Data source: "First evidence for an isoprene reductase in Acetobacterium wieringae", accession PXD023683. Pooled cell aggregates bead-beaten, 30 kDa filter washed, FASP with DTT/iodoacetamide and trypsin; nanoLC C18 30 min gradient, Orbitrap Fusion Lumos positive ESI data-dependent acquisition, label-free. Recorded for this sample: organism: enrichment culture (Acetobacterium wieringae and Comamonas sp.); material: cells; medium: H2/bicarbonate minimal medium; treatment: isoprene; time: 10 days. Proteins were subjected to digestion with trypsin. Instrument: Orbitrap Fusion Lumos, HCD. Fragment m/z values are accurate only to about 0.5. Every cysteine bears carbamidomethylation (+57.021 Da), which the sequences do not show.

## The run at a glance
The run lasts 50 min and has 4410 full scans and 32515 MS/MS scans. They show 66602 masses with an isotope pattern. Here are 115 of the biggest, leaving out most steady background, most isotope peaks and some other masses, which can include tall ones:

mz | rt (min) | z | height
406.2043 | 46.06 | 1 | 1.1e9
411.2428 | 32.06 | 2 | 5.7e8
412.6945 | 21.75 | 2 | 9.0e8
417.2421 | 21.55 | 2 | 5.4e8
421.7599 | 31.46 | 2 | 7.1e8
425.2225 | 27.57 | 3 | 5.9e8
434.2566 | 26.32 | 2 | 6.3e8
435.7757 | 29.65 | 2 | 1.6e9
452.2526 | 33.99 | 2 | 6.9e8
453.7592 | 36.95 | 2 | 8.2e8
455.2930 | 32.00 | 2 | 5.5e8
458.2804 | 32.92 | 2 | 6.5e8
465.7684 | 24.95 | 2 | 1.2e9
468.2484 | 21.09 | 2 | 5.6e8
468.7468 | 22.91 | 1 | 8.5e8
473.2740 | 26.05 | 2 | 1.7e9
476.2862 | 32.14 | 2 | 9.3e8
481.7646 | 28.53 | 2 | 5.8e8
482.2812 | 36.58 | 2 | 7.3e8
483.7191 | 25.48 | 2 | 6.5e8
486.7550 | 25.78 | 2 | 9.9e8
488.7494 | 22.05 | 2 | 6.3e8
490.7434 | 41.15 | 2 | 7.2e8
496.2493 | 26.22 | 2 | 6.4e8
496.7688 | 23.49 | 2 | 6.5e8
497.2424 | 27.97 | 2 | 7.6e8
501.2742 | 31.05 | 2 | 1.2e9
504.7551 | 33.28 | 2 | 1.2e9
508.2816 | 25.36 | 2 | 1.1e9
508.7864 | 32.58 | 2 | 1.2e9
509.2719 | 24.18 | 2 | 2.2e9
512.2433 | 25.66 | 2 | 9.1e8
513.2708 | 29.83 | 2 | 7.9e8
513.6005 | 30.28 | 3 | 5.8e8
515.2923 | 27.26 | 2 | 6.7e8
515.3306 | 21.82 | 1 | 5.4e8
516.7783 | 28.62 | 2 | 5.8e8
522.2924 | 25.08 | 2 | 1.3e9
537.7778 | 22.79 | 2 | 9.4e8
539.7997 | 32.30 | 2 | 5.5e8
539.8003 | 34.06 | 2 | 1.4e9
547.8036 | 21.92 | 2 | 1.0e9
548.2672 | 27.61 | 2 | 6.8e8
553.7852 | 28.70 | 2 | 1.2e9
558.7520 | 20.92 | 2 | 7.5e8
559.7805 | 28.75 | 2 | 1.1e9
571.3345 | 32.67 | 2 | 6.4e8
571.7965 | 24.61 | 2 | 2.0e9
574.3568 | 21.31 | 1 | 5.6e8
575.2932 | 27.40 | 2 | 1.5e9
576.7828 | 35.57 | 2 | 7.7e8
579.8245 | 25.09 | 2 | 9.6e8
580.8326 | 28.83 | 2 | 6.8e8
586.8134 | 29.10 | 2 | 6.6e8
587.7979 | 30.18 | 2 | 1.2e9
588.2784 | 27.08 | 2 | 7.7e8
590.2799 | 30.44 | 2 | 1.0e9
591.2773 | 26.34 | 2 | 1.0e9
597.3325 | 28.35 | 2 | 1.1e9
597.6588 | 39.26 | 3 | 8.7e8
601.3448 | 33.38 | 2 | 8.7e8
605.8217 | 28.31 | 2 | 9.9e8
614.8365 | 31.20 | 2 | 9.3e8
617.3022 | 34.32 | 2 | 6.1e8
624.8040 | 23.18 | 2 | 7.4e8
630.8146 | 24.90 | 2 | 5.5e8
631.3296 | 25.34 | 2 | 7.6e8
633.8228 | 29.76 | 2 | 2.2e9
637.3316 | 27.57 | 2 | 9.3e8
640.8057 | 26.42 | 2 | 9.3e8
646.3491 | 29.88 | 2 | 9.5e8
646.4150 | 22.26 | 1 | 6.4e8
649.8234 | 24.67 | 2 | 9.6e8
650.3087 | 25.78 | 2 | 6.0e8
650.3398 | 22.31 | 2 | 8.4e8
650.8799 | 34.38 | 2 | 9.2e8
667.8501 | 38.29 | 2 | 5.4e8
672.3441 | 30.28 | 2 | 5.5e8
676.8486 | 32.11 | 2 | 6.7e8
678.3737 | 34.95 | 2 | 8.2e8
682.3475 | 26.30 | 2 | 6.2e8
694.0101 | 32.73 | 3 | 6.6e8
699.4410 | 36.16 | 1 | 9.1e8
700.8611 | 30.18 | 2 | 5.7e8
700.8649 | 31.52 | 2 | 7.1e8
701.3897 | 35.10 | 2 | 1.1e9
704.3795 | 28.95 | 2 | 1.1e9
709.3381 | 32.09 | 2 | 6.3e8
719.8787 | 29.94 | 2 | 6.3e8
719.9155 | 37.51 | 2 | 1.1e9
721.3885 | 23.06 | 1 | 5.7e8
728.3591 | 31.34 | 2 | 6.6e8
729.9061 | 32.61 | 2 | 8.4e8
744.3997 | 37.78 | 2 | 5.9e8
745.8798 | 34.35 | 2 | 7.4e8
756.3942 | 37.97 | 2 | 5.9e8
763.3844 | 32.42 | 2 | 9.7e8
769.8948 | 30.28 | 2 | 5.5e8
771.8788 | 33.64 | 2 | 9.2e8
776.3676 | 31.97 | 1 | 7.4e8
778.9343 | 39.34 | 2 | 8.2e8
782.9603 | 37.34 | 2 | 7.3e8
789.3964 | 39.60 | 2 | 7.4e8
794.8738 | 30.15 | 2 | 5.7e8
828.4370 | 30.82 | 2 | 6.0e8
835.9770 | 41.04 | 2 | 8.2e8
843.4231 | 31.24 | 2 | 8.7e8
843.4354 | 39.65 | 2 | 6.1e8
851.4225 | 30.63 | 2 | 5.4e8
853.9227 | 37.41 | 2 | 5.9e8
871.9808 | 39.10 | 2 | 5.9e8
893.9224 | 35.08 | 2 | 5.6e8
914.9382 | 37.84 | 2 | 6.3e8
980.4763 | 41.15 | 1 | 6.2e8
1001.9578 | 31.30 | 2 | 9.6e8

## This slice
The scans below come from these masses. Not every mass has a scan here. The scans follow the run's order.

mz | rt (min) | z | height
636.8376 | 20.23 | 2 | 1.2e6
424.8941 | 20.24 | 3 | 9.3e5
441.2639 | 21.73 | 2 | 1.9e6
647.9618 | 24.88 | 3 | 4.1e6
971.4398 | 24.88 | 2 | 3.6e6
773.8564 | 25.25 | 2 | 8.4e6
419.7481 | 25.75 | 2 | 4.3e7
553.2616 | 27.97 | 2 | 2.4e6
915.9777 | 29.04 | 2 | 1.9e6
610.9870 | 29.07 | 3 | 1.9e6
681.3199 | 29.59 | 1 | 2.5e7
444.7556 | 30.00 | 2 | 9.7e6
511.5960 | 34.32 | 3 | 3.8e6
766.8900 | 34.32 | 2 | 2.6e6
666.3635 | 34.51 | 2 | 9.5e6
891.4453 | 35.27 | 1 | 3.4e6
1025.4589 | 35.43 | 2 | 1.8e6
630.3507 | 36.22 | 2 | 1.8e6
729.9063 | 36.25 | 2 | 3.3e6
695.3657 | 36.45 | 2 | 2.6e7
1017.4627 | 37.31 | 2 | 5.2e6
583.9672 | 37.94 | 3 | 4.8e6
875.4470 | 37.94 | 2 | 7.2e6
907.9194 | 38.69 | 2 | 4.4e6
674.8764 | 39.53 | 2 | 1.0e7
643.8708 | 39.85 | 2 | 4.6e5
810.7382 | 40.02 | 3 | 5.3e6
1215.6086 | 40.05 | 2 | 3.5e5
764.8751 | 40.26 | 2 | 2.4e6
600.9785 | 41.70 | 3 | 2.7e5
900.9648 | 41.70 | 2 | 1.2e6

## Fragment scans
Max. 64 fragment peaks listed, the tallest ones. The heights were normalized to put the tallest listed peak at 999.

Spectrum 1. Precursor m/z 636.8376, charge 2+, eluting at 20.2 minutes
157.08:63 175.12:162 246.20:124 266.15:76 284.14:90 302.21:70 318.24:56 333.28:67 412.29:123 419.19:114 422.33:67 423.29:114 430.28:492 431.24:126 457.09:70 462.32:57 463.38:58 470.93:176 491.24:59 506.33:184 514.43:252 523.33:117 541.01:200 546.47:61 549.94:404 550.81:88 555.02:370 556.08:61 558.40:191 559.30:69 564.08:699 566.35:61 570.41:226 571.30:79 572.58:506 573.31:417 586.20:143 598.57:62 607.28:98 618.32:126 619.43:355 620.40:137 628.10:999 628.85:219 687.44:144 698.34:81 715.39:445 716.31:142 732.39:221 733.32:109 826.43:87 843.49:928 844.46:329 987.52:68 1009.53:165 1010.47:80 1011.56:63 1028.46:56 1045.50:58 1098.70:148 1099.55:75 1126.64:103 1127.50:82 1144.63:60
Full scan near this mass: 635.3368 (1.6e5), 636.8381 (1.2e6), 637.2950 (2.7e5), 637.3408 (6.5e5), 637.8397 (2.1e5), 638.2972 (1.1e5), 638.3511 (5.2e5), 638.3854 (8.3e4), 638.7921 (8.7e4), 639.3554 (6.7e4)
Peptide candidates:
  REHYEKPSVK: near certain
Explained peaks:
246.20	y2
333.28	y3
412.29	y4-H2O
422.33	b6^2
423.29	b3
430.28	y4
431.24	y4+i
470.93	b7^2
514.43	b8^2
549.94	y9-H2O^2
558.40	y5
559.30	y5+i
564.08	b9^2
586.20	b4
628.10	parent-H2O^2
687.44	y6
698.34	b5-NH3
715.39	b5
716.31	b5+i
826.43	b6-NH3
843.49	b6
844.46	b6+i
987.52	y8
1009.53	b8-H2O
1126.64	b9
1127.50	b9+i

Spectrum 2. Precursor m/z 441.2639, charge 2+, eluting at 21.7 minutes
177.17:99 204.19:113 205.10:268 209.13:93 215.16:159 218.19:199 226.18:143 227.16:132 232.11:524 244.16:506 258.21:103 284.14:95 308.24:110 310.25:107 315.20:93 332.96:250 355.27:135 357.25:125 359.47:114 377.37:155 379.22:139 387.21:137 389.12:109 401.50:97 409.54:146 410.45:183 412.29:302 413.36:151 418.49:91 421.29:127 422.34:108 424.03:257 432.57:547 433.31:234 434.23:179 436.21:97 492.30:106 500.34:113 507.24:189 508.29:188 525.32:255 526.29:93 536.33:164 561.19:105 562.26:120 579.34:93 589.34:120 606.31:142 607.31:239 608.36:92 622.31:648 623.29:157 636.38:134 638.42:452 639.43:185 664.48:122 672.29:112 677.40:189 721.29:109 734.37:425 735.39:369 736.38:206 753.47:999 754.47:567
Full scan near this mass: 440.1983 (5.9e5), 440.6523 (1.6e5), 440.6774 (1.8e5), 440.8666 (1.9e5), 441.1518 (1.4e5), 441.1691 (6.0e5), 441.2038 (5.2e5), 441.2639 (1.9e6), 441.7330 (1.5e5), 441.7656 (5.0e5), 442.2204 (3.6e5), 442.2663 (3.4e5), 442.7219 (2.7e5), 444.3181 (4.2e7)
Peptide candidates:
  KDLLGHAK: near certain
Explained peaks:
218.19	y2
226.18	b2-H2O
244.16	b2
355.27	y3
357.25	b3
377.37	y7^2
412.29	y4
432.57	parent-H2O^2
525.32	y5
526.29	y5+i
638.42	y6
639.43	y6+i
664.48	b6
753.47	y7
754.47	y7+i

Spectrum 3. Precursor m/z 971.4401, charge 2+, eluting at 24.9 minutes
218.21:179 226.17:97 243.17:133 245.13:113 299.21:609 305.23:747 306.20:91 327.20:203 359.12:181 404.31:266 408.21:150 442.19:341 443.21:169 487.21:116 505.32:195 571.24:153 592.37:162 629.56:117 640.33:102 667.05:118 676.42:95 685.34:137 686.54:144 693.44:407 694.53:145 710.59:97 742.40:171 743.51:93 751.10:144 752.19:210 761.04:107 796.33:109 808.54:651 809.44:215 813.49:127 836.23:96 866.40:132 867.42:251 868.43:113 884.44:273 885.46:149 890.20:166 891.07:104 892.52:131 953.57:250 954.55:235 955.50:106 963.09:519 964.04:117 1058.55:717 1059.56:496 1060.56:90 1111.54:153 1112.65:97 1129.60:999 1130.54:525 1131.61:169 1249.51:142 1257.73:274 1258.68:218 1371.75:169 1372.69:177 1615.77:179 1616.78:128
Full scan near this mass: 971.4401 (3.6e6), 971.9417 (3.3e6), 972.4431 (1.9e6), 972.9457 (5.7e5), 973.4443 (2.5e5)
Peptide candidates:
  YYDENKASYDTSTVSAK: near certain
Explained peaks:
218.21	y2
299.21	a2
305.23	y3
327.20	b2
404.31	y4
442.19	b3
505.32	y5
571.24	b4
592.37	y6
629.56	y12^2
676.42	y7-NH3
685.34	b5
686.54	y13^2
693.44	y7
694.53	y7+i
751.10	y14^2
796.33	b6-NH3
808.54	y8
809.44	y8+i
813.49	b6
866.40	b7-H2O
867.42	b7-NH3
868.43	b7-NH3+i
884.44	b7
885.46	b7+i
890.20	y16^2
953.57	y9-H2O or b8-H2O
1058.55	y10
1059.56	y10+i
1111.54	y11-H2O
1112.65	y11-H2O+i
1129.60	y11
1130.54	y11+i
1249.51	b10
1257.73	y12
1258.68	y12+i
1371.75	y13
1372.69	y13+i
1615.77	y15
1616.78	y15+i

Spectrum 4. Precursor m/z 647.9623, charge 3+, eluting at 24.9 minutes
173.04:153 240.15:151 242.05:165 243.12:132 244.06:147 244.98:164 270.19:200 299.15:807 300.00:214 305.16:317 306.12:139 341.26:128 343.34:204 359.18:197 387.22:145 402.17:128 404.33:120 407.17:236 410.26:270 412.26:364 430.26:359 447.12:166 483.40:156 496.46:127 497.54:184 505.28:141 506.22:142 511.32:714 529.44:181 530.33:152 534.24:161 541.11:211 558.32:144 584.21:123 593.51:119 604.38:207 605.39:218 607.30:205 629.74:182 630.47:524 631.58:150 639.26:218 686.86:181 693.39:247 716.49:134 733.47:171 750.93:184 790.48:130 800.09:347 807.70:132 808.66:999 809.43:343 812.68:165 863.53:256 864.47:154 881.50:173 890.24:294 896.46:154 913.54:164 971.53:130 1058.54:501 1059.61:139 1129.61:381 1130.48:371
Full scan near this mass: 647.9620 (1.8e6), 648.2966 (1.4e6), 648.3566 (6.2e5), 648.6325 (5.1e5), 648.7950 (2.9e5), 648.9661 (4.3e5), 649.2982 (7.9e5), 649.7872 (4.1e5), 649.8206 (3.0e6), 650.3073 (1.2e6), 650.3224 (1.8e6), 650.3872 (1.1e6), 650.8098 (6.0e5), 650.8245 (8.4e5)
The same neutral mass as scan 3, in a different charge state and at about the same time. The peaks in common include scan 3's y3, y4, y5, y7, y10, y11 and y14^2.
Peptide candidates:
  YYDENKASYDTSTVSAK: near certain
Explained peaks:
299.15	a2
305.16	y3
387.22	y4-NH3
404.33	y4
407.17	b6^2
505.28	y5
693.39	y7
750.93	y14^2
808.66	y15^2
971.53	y9 or b8
1058.54	y10
1059.61	y10+i
1129.61	y11

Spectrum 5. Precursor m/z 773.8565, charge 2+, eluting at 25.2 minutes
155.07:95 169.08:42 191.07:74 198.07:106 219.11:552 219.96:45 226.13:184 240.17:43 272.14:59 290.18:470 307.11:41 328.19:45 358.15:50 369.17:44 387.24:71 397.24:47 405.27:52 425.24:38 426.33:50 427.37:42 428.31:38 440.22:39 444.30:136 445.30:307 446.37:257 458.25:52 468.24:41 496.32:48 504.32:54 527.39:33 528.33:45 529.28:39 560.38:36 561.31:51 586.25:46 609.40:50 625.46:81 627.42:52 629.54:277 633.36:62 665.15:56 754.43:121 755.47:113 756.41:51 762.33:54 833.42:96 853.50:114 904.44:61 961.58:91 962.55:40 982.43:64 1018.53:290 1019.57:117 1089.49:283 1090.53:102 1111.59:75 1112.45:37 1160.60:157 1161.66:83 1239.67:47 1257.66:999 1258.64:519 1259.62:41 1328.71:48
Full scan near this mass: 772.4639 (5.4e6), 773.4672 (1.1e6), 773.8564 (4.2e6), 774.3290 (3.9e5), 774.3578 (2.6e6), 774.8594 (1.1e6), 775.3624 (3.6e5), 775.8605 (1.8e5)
Peptide candidates:
  M(ox)AAPAAGGAVEEAEEK: near certain
Explained peaks:
191.07	a2
219.11	b2
272.14	b3-H2O
290.18	b3
369.17	b4-H2O
405.27	y3
440.22	b5-H2O
529.28	b6
586.25	b7
625.46	b8-H2O
629.54	y13^2
833.42	y7
904.44	y8
961.58	y9
962.55	y9+i
1018.53	y10
1019.57	y10+i
1089.49	y11
1090.53	y11+i
1160.60	y12
1161.66	y12+i
1239.67	y13-H2O
1257.66	y13
1258.64	y13+i
1328.71	y14

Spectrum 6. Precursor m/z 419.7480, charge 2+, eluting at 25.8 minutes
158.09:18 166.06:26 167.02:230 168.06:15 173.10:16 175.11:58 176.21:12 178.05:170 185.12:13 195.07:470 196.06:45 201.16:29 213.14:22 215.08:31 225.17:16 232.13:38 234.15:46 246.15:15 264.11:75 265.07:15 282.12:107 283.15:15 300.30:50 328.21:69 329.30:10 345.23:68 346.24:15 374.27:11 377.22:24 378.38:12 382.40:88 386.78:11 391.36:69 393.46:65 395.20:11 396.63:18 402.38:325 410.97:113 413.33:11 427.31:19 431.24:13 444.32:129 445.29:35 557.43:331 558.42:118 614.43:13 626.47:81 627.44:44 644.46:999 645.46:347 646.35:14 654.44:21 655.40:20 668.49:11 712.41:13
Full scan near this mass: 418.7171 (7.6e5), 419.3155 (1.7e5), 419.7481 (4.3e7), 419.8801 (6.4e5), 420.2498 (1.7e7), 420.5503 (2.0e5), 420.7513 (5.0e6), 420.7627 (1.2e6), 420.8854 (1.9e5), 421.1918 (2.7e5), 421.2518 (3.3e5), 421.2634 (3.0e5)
Peptide candidates:
  GHSLVLGR: near certain
Explained peaks:
167.02	a2
175.11	y1
178.05	b2-NH3
195.07	b2
215.08	y2-NH3
232.13	y2
264.11	b3-H2O
282.12	b3
328.21	y3-NH3
345.23	y3
377.22	b4-H2O
382.40	y7-H2O^2
391.36	y7^2
410.97	parent-H2O^2
444.32	y4
445.29	y4+i
557.43	y5
558.42	y5+i
626.47	y6-H2O
644.46	y6
645.46	y6+i

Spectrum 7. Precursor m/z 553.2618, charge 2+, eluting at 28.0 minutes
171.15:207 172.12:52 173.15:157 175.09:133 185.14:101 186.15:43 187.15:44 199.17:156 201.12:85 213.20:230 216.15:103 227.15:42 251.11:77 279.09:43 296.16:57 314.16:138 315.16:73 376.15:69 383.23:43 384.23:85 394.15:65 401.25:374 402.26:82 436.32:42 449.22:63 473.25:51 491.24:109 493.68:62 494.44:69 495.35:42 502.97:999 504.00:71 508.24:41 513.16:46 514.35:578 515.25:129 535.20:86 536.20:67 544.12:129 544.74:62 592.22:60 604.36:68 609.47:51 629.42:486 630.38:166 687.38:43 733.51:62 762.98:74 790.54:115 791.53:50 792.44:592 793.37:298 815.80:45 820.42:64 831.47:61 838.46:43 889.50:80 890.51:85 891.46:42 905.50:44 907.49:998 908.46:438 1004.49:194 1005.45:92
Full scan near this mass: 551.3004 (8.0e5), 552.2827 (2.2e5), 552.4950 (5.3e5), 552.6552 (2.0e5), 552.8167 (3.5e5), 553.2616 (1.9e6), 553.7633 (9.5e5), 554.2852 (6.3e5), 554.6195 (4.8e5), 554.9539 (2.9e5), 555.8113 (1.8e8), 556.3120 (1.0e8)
Peptide candidates:
  TPDYDLPER: near certain
Explained peaks:
171.15	a2
175.09	y1
199.17	b2
296.16	b3-H2O
314.16	b3
383.23	y3-H2O
384.23	y3-NH3
401.25	y3
402.26	y3+i
449.22	a4
502.97	y8^2
514.35	y4
515.25	y4+i
544.12	parent-H2O^2
592.22	b5
629.42	y5
630.38	y5+i
687.38	b6-H2O
792.44	y6
793.37	y6+i
889.50	y7-H2O
890.51	y7-NH3
891.46	y7-NH3+i
907.49	y7
908.46	y7+i
1004.49	y8
1005.45	y8+i

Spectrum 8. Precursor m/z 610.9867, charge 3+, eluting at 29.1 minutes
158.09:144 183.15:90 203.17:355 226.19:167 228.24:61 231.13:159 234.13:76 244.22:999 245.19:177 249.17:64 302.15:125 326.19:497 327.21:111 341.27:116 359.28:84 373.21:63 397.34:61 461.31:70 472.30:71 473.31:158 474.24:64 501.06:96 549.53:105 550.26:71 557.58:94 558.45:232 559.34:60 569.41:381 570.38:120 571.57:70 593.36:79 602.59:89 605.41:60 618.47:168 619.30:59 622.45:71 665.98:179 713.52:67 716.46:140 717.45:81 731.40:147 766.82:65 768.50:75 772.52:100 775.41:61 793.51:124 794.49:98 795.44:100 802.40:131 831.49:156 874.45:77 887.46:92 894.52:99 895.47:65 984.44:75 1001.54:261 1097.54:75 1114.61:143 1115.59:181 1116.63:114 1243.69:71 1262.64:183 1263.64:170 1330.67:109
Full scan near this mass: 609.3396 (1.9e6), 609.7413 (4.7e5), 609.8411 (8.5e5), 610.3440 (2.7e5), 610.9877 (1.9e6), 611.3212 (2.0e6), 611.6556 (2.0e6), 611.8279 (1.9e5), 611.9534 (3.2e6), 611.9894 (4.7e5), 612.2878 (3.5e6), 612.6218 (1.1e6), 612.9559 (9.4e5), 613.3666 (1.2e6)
Peptide candidates:
  KIVKDETGEDFPLDPK: near certain
Explained peaks:
226.19	y2-H2O
244.22	y2
341.27	b3
359.28	y3
472.30	y4
501.06	b9^2
549.53	b10-H2O^2
558.45	b10^2
569.41	y5
570.38	y5+i
713.52	b6
716.46	y6
717.45	y6+i
795.44	y14^2
831.49	y7
1097.54	b10-H2O
1115.59	b10
1116.63	b10+i
1262.64	b11
1263.64	b11+i

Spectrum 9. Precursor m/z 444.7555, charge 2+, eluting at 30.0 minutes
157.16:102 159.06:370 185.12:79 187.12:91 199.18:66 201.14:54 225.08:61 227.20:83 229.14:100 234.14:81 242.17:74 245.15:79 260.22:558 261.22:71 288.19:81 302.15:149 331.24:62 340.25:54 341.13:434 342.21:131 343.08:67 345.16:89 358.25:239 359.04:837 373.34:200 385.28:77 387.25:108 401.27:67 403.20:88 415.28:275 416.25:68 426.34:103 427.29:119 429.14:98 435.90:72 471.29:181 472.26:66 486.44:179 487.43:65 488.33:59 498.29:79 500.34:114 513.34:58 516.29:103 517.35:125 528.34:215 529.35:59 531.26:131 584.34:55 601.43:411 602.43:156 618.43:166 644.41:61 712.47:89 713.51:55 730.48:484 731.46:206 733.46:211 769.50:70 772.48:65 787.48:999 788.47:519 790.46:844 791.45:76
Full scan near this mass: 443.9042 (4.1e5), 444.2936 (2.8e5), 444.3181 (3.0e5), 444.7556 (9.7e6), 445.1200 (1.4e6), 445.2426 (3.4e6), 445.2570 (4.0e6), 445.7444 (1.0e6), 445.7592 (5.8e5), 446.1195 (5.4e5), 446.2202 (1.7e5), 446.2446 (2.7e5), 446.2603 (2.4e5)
Peptide candidates:
  TGEDLIIK: near certain
Explained peaks:
159.06	b2
242.17	y2-H2O
260.22	y2
288.19	b3
373.34	y3
403.20	b4
435.90	parent-H2O^2
486.44	y4
487.43	y4+i
498.29	b5-H2O
516.29	b5
584.34	y5-NH3
601.43	y5
602.43	y5+i
712.47	y6-H2O
730.48	y6
731.46	y6+i
769.50	y7-H2O
787.48	y7
788.47	y7+i

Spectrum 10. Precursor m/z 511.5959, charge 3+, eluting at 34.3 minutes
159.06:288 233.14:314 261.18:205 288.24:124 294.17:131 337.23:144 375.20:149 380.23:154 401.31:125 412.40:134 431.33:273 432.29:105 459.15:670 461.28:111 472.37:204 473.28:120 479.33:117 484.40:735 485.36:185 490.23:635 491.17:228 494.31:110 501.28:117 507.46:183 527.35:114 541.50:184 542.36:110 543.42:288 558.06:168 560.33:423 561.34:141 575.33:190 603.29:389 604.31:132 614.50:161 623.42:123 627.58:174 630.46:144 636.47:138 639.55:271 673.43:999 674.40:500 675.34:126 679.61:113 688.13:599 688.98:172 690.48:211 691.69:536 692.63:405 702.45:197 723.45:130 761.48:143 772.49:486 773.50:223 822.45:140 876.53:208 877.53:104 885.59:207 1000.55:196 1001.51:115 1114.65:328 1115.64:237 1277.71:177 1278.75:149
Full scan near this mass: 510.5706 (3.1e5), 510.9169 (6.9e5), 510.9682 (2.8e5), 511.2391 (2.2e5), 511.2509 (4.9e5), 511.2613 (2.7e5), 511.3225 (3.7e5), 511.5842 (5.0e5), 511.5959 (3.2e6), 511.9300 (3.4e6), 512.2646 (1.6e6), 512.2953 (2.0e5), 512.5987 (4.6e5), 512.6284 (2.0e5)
Peptide candidates:
  ASPYNDLVLEHFK: near certain
Explained peaks:
159.06	b2
294.17	y2
337.23	y5^2
401.31	b4-H2O
431.33	y3
432.29	y3+i
459.15	y11^3
558.06	y9^2
560.33	y4
561.34	y4+i
639.55	y10^2
673.43	y5
674.40	y5+i
688.13	y11^2
761.48	b7
772.49	y6
773.50	y6+i
885.59	y7
1000.55	y8
1001.51	y8+i
1114.65	y9
1115.64	y9+i
1277.71	y10
1278.75	y10+i

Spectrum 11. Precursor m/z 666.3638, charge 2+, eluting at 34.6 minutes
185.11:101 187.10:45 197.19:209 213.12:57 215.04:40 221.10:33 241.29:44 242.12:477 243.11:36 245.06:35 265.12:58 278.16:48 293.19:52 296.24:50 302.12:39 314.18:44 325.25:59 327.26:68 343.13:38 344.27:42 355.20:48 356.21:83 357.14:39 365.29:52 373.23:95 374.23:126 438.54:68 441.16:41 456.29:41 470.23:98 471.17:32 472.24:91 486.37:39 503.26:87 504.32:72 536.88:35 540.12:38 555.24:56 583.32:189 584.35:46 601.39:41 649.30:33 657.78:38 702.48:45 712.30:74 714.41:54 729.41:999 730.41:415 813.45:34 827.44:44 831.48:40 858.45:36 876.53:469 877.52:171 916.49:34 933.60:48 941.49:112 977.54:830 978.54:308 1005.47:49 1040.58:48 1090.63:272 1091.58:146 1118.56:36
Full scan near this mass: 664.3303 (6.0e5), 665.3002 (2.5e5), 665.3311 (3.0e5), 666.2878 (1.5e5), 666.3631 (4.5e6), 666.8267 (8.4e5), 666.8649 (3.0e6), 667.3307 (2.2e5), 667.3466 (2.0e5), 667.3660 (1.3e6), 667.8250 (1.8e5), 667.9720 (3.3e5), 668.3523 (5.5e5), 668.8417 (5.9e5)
Peptide candidates:
  AAVITFPEENIK: near certain
Explained peaks:
242.12	b3
327.26	a4
355.20	b4
356.21	y3-H2O or y6-H2O^2
365.29	y6^2
374.23	y3
456.29	b5
486.37	y4-NH3
503.26	y4
712.30	y6-NH3
729.41	y6
730.41	y6+i
858.45	y7-H2O
876.53	y7
877.52	y7+i
941.49	b9-NH3
977.54	y8
978.54	y8+i
1090.63	y9
1091.58	y9+i

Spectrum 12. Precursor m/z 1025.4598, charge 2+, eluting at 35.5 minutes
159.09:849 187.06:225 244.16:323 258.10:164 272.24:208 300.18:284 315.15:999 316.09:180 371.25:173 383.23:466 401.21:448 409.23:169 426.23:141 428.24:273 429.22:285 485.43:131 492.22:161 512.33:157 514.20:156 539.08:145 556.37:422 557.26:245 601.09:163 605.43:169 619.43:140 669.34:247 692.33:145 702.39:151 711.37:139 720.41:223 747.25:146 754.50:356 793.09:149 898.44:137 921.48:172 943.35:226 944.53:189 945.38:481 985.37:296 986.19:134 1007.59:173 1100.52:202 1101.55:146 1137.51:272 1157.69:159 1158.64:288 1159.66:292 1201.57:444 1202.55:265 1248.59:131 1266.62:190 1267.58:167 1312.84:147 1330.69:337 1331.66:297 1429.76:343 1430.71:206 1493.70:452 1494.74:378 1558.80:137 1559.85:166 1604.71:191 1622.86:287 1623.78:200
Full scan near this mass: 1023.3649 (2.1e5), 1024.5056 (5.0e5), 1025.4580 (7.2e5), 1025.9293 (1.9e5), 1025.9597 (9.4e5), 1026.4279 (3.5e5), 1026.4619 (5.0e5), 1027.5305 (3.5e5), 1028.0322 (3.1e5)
Peptide candidates:
  GAWLEYETDSNDIM(ox)YVK: near certain
Explained peaks:
159.09	Imm-W
315.15	b3
409.23	y3
428.24	b4
556.37	y4
669.34	y5
692.33	a6
702.39	b6-H2O
720.41	b6
898.44	y7
985.37	y8
986.19	y8+i
1100.52	y9
1101.55	y9+i
1201.57	y10
1202.55	y10+i
1248.59	b11-H2O
1266.62	b11
1267.58	b11+i
1330.69	y11
1331.66	y11+i
1493.70	y12
1604.71	y13-H2O
1622.86	y13

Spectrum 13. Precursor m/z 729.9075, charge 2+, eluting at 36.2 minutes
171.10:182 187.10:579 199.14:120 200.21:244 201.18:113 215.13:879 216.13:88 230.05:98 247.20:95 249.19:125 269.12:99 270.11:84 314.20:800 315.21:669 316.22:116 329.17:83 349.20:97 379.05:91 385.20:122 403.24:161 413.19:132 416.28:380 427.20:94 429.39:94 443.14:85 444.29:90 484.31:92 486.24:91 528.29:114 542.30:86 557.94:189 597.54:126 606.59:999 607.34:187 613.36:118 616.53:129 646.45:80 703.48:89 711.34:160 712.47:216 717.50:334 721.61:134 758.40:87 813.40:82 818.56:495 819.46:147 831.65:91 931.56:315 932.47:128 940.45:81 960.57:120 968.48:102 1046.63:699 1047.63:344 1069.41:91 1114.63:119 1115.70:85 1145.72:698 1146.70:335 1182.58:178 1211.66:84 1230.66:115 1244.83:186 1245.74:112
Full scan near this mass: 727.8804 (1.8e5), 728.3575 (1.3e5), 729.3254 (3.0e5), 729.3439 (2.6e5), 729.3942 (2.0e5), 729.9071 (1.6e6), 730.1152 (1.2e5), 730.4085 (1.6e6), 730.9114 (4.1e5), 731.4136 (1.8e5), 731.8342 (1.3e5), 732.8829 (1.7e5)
Peptide candidates:
  DVVVDITTSITPAK: near certain
Explained peaks:
187.10	a2
200.21	y2-H2O
215.13	b2
314.20	b3
385.20	a4
413.19	b4
416.28	y4
528.29	b5
613.36	a6
616.53	y6
717.50	y7
818.56	y8
819.46	y8+i
931.56	y9
932.47	y9+i
1046.63	y10
1047.63	y10+i
1145.72	y11
1146.70	y11+i
1244.83	y12
1245.74	y12+i

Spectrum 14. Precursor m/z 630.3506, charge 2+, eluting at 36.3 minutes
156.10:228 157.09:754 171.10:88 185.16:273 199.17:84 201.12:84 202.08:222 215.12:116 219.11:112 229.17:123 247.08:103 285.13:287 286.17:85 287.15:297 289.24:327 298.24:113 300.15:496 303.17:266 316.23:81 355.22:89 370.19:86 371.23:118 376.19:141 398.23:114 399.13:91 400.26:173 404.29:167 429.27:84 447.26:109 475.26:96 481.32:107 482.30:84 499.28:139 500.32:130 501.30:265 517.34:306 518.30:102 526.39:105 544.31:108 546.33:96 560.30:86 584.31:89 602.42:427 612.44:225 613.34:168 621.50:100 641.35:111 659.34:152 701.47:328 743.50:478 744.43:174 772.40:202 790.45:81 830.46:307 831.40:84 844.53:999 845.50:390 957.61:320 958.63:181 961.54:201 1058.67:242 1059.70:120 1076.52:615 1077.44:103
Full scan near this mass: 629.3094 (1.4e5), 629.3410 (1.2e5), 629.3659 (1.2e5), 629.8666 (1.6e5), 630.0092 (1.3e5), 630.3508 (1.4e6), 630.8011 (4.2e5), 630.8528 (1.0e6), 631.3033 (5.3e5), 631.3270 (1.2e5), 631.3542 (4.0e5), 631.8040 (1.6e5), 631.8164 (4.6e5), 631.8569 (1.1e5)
Peptide candidates:
  SNTLTIILDNR: near certain
Explained peaks:
157.09	y1-H2O
185.16	b2-NH3
202.08	b2
285.13	b3-H2O
289.24	y2
303.17	b3
398.23	b4-H2O
404.29	y3
499.28	b5-H2O or y4-H2O
517.34	y4 or b5
612.44	y5-H2O or b6-H2O
621.50	parent-H2O^2
743.50	y6
744.43	y6+i
844.53	y7
845.50	y7+i
957.61	y8
958.63	y8+i
1058.67	y9
1059.70	y9+i

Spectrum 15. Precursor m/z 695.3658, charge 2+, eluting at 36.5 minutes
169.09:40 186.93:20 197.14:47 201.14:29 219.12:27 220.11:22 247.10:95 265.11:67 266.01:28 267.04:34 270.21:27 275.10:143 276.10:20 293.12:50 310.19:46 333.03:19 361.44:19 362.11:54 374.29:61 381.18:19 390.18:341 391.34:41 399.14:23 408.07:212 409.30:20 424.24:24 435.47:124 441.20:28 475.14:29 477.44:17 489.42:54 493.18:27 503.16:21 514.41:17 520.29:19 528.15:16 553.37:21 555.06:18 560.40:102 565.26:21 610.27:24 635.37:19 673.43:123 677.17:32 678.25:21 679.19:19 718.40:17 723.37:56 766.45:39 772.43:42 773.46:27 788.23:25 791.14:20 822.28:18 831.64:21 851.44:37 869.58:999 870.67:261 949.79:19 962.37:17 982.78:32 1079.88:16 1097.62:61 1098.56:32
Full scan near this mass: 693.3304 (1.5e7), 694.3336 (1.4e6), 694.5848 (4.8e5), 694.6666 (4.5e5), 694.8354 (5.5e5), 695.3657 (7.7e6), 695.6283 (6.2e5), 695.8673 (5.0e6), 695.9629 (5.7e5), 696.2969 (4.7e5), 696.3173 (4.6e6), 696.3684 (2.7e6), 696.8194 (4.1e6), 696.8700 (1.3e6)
Peptide candidates:
  EYDIPVIADGGIK: near certain
Explained peaks:
265.11	a2
275.10	b2-H2O
293.12	b2
374.29	y4
390.18	b3-H2O
391.34	b3-H2O+i
408.07	b3
435.47	y9^2
489.42	y5
493.18	a4
503.16	b4-H2O
560.40	y6
673.43	y7
772.43	y8
773.46	y8+i
851.44	y9-H2O
869.58	y9
870.67	y9+i
982.78	y10
1097.62	y11
1098.56	y11+i

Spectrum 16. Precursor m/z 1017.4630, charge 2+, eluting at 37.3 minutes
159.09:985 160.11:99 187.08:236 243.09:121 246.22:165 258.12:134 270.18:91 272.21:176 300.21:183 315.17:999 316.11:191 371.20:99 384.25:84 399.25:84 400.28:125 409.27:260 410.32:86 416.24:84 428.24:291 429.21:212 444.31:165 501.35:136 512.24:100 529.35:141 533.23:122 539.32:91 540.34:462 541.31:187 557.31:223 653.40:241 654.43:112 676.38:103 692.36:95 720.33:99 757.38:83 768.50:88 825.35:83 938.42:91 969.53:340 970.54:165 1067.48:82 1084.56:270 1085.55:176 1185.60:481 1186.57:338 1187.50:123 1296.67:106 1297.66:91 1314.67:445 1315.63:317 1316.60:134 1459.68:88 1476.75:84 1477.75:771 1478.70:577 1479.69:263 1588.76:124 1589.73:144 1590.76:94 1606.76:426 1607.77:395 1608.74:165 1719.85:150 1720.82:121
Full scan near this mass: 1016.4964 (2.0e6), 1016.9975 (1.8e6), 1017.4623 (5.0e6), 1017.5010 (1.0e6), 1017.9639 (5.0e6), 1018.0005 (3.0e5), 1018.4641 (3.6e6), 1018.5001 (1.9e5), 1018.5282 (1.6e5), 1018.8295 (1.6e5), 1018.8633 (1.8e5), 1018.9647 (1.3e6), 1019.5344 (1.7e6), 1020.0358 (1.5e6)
Against scan 12, the neutral mass is about 15.99 Da lighter. Shared peaks include that scan's b3, b4, b6 and y3. Shifted by that mass: that scan's y4 to 540.34, y5 to 653.40, y8 to 969.53, y9 to 1084.56, y10 to 1185.60.
Peptide candidates:
  GAWLEYETDSNDIMYVK: near certain
Explained peaks:
159.09	Imm-W
246.22	y2
315.17	b3
400.28	a4
409.27	y3
428.24	b4
529.35	a5
539.32	b5-H2O
540.34	y4
541.31	y4+i
557.31	b5
653.40	y5
654.43	y5+i
692.36	a6
720.33	b6
768.50	y6
969.53	y8
970.54	y8+i
1067.48	y9-NH3
1084.56	y9
1085.55	y9+i
1185.60	y10
1186.57	y10+i
1296.67	y11-H2O
1297.66	y11-H2O+i
1314.67	y11
1315.63	y11+i
1459.68	y12-H2O
1476.75	b13-H2O
1477.75	y12
1478.70	y12+i
1588.76	y13-H2O
1589.73	y13-NH3
1590.76	y13-NH3+i
1606.76	y13
1607.77	y13+i
1719.85	y14
1720.82	y14+i

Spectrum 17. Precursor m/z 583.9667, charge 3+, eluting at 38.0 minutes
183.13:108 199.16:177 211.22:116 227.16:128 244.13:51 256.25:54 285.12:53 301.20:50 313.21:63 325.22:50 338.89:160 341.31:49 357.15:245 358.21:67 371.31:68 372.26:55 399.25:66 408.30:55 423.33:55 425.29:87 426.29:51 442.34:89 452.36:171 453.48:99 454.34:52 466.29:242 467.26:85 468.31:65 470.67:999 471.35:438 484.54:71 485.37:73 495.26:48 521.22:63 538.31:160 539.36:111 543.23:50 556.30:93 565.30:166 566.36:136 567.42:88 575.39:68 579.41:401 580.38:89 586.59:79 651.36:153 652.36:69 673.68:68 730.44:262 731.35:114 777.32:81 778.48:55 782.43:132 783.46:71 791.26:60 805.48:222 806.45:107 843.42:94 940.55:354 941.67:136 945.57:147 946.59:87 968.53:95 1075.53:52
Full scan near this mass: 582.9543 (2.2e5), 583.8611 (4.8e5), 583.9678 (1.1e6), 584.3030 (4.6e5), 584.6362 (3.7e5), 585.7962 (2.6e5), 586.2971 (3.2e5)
Peptide candidates:
  RPPDLPEYMIDYIK: near certain
Explained peaks:
338.89	b6^2
423.33	y3
466.29	b4
467.26	b4+i
521.22	y4-NH3
538.31	y4
579.41	b5
580.38	b5+i
586.59	y9^2
651.36	y5
652.36	y5+i
782.43	y6
783.46	y6+i
805.48	b7
806.45	b7+i
940.55	a8
945.57	y7
946.59	y7+i
968.53	b8

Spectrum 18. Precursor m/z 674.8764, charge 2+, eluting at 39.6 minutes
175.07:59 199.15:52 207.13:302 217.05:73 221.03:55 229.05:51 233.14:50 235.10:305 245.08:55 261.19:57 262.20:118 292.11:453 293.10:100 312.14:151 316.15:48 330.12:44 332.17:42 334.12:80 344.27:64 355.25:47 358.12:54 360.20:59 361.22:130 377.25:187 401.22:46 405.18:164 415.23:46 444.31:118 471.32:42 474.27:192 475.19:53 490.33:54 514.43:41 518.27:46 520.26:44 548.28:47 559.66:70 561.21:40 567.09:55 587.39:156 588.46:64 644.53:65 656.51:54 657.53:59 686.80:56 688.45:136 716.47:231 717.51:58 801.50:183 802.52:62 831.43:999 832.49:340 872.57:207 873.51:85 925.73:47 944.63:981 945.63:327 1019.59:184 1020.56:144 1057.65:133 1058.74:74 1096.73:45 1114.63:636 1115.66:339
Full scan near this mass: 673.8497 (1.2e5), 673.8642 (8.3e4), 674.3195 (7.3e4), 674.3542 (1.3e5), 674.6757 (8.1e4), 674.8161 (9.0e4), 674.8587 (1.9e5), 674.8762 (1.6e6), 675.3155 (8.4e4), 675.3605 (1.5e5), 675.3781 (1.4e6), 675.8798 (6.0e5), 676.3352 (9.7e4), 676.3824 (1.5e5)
Peptide candidates:
  AYGLIDEIIVSR: near certain
Explained peaks:
175.07	y1
207.13	a2
217.05	b2-H2O
235.10	b2
245.08	y2-NH3
262.20	y2
292.11	b3
344.27	y3-NH3
361.22	y3
377.25	a4
405.18	b4
474.27	y4
475.19	y4+i
490.33	a5
518.27	b5
587.39	y5
588.46	y5+i
716.47	y6
717.51	y6+i
831.43	y7
832.49	y7+i
944.63	y8
945.63	y8+i
1057.65	y9
1058.74	y9+i
1096.73	y10-H2O
1114.63	y10
1115.66	y10+i

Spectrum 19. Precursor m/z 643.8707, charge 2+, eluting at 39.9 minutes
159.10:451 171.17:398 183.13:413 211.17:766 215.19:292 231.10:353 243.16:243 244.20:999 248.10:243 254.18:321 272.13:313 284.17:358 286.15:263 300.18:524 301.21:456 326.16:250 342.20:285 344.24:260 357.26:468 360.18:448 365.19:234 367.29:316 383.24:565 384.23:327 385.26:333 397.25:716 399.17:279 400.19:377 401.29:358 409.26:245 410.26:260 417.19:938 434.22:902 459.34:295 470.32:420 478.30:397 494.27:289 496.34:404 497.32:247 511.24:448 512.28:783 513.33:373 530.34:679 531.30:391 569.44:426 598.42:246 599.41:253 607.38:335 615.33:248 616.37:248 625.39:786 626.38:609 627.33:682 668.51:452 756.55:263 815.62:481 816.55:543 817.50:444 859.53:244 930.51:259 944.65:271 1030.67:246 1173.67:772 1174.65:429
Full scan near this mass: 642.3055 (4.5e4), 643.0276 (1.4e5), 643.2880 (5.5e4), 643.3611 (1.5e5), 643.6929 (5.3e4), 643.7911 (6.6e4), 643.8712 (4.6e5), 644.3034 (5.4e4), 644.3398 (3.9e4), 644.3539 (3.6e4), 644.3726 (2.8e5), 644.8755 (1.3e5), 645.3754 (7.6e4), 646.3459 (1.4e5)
Peptide candidates:
  LGGDEFVVLLPK: near certain
Explained peaks:
171.17	b2
244.20	y2
357.26	y3
470.32	y4
530.34	y9^2
569.44	y5
668.51	y6
815.62	y7
930.51	b9
944.65	y8
1173.67	y11
1174.65	y11+i

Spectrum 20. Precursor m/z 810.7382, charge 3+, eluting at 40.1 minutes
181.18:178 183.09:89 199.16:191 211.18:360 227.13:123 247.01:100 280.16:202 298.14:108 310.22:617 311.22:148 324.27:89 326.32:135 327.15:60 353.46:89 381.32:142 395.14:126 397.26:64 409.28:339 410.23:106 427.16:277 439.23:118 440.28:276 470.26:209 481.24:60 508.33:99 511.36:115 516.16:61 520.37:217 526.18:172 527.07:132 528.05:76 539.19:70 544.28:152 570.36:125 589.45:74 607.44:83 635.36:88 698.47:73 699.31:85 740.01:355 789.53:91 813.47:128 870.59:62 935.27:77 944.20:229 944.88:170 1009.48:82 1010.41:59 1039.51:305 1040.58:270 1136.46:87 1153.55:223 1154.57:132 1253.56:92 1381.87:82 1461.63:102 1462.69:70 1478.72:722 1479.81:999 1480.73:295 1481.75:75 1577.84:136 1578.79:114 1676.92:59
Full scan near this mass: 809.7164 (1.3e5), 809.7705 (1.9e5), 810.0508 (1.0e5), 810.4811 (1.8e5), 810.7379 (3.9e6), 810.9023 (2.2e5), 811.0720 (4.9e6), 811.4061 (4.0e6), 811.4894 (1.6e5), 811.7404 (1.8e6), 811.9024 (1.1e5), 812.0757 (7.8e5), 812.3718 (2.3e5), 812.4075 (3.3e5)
Peptide candidates:
  MDPTVPLVVPEVNPEDLDWHK: near certain
Explained peaks:
247.01	b2
427.16	b4-H2O
470.26	y3
520.37	y8^2
526.18	b5-H2O
544.28	b5
698.47	y5
740.01	y12^2
789.53	y13^2
813.47	y6
944.20	y16^2
1039.51	y8
1136.46	y9-NH3
1153.55	y9
1154.57	y9+i
1478.72	y12
1577.84	y13
1578.79	y13+i
1676.92	y14

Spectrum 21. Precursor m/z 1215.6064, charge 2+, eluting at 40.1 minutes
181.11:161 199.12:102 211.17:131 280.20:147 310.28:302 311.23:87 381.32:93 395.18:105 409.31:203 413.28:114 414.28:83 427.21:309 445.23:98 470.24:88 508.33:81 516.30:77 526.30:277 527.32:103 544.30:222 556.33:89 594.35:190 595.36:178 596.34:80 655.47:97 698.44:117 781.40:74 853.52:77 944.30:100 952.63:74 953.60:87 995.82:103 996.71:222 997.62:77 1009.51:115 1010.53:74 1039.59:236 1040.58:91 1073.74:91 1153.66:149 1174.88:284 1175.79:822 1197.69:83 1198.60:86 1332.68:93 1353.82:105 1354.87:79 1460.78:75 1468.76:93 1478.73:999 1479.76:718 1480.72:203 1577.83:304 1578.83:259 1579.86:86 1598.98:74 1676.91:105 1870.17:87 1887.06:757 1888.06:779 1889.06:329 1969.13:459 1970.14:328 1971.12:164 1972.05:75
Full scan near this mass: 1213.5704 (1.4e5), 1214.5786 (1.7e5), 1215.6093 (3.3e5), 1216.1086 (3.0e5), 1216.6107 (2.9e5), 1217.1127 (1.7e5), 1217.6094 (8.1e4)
Same neutral mass as scan 20, at another charge and at about the same time. Recurring here: that scan's y3, y5, y8, y9, y12, y13, y14 and y16^2.
Peptide candidates:
  MDPTVPLVVPEVNPEDLDWHK: very likely
Explained peaks:
427.21	b4-H2O
445.23	b4
470.24	y3
516.30	a5
526.30	b5-H2O
527.32	b5-H2O+i
544.30	b5
698.44	y5
853.52	b8
944.30	y16^2
952.63	b9
1039.59	y8
1040.58	y8+i
1153.66	y9
1460.78	y12-H2O
1478.73	y12
1479.76	y12+i
1577.83	y13
1578.83	y13+i
1676.91	y14
1887.06	y16
1888.06	y16+i

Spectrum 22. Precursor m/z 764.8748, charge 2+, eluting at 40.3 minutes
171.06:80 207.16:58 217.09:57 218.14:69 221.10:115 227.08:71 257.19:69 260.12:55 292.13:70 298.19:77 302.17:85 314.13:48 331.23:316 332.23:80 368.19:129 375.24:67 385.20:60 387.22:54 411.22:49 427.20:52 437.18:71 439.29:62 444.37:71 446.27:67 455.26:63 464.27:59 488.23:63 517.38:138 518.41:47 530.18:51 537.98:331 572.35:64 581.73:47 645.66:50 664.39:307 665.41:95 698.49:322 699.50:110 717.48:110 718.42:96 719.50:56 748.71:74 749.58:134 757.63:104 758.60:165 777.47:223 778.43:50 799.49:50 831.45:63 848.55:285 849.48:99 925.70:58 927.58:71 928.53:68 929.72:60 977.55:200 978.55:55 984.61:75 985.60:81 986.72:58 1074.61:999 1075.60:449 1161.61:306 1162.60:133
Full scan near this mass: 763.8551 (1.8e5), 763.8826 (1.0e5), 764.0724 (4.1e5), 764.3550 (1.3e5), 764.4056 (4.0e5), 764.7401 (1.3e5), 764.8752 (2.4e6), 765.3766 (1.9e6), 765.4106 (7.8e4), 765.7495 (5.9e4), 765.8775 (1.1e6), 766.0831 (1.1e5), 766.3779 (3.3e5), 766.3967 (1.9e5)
Peptide candidates:
  YGFSPEALFADGVR: near certain
Explained peaks:
221.10	b2
257.19	y2-NH3
314.13	y3-NH3
331.23	y3
368.19	b3
427.20	a4
437.18	b4-H2O
446.27	y4
455.26	b4
517.38	y5
518.41	y5+i
537.98	y10^2
664.39	y6
665.41	y6+i
777.47	y7
778.43	y7+i
831.45	y8-NH3
848.55	y8
849.48	y8+i
977.55	y9
978.55	y9+i
984.61	a9
1074.61	y10
1075.60	y10+i
1161.61	y11
1162.60	y11+i

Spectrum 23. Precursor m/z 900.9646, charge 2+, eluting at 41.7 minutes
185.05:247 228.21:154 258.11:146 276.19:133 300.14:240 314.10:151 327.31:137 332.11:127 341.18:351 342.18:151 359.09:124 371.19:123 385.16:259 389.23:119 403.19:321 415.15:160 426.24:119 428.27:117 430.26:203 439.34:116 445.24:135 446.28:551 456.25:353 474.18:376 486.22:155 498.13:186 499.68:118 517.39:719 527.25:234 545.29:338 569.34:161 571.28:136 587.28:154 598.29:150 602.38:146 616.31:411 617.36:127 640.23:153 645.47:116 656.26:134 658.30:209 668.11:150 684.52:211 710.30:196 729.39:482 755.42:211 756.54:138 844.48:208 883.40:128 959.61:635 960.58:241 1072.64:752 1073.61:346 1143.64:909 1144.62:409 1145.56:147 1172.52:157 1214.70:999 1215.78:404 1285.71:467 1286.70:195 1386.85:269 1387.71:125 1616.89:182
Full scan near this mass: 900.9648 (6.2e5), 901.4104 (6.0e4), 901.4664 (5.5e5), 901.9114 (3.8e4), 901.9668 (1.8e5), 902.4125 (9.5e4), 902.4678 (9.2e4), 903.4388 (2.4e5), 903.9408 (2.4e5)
Peptide candidates:
  IADDTAAALDDIVAGIEK: near certain
Explained peaks:
185.05	b2
258.11	y2-H2O
276.19	y2
300.14	b3
371.19	y3-H2O
389.23	y3
415.15	b4
428.27	y4-H2O
446.28	y4
498.13	b5-H2O
517.39	y5
569.34	b6-H2O
587.28	b6
598.29	y6-H2O
616.31	y6
617.36	y6+i
640.23	b7-H2O
658.30	b7
729.39	b8 or y7
844.48	y8
959.61	y9
960.58	y9+i
1072.64	y10
1073.61	y10+i
1143.64	y11
1144.62	y11+i
1214.70	y12
1215.78	y12+i
1285.71	y13
1286.70	y13+i
1386.85	y14
1387.71	y14+i
1616.89	y16

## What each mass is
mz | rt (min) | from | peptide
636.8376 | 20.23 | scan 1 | REHYEKPSVK
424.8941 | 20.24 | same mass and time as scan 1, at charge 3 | REHYEKPSVK
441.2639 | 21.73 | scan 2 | KDLLGHAK
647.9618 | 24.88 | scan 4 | YYDENKASYDTSTVSAK
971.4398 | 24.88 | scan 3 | YYDENKASYDTSTVSAK
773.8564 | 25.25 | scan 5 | M(ox)AAPAAGGAVEEAEEK
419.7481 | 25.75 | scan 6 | GHSLVLGR
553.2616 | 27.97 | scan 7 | TPDYDLPER
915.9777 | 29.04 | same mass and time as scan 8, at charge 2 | KIVKDETGEDFPLDPK
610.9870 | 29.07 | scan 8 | KIVKDETGEDFPLDPK
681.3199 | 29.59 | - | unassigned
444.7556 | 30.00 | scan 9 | TGEDLIIK
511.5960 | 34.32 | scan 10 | ASPYNDLVLEHFK
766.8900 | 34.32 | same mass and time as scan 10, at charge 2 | ASPYNDLVLEHFK
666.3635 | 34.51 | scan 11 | AAVITFPEENIK
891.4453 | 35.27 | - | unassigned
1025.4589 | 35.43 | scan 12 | GAWLEYETDSNDIM(ox)YVK
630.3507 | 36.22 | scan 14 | SNTLTIILDNR
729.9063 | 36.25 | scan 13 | DVVVDITTSITPAK
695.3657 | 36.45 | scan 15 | EYDIPVIADGGIK
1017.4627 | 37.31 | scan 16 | GAWLEYETDSNDIMYVK
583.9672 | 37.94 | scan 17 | RPPDLPEYMIDYIK
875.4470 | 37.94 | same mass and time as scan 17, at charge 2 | RPPDLPEYMIDYIK
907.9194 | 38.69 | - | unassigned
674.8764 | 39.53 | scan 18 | AYGLIDEIIVSR
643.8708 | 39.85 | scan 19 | LGGDEFVVLLPK
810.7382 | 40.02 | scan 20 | MDPTVPLVVPEVNPEDLDWHK
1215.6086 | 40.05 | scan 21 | MDPTVPLVVPEVNPEDLDWHK
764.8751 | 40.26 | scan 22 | YGFSPEALFADGVR
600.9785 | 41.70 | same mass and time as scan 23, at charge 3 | IADDTAAALDDIVAGIEK
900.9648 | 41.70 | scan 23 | IADDTAAALDDIVAGIEK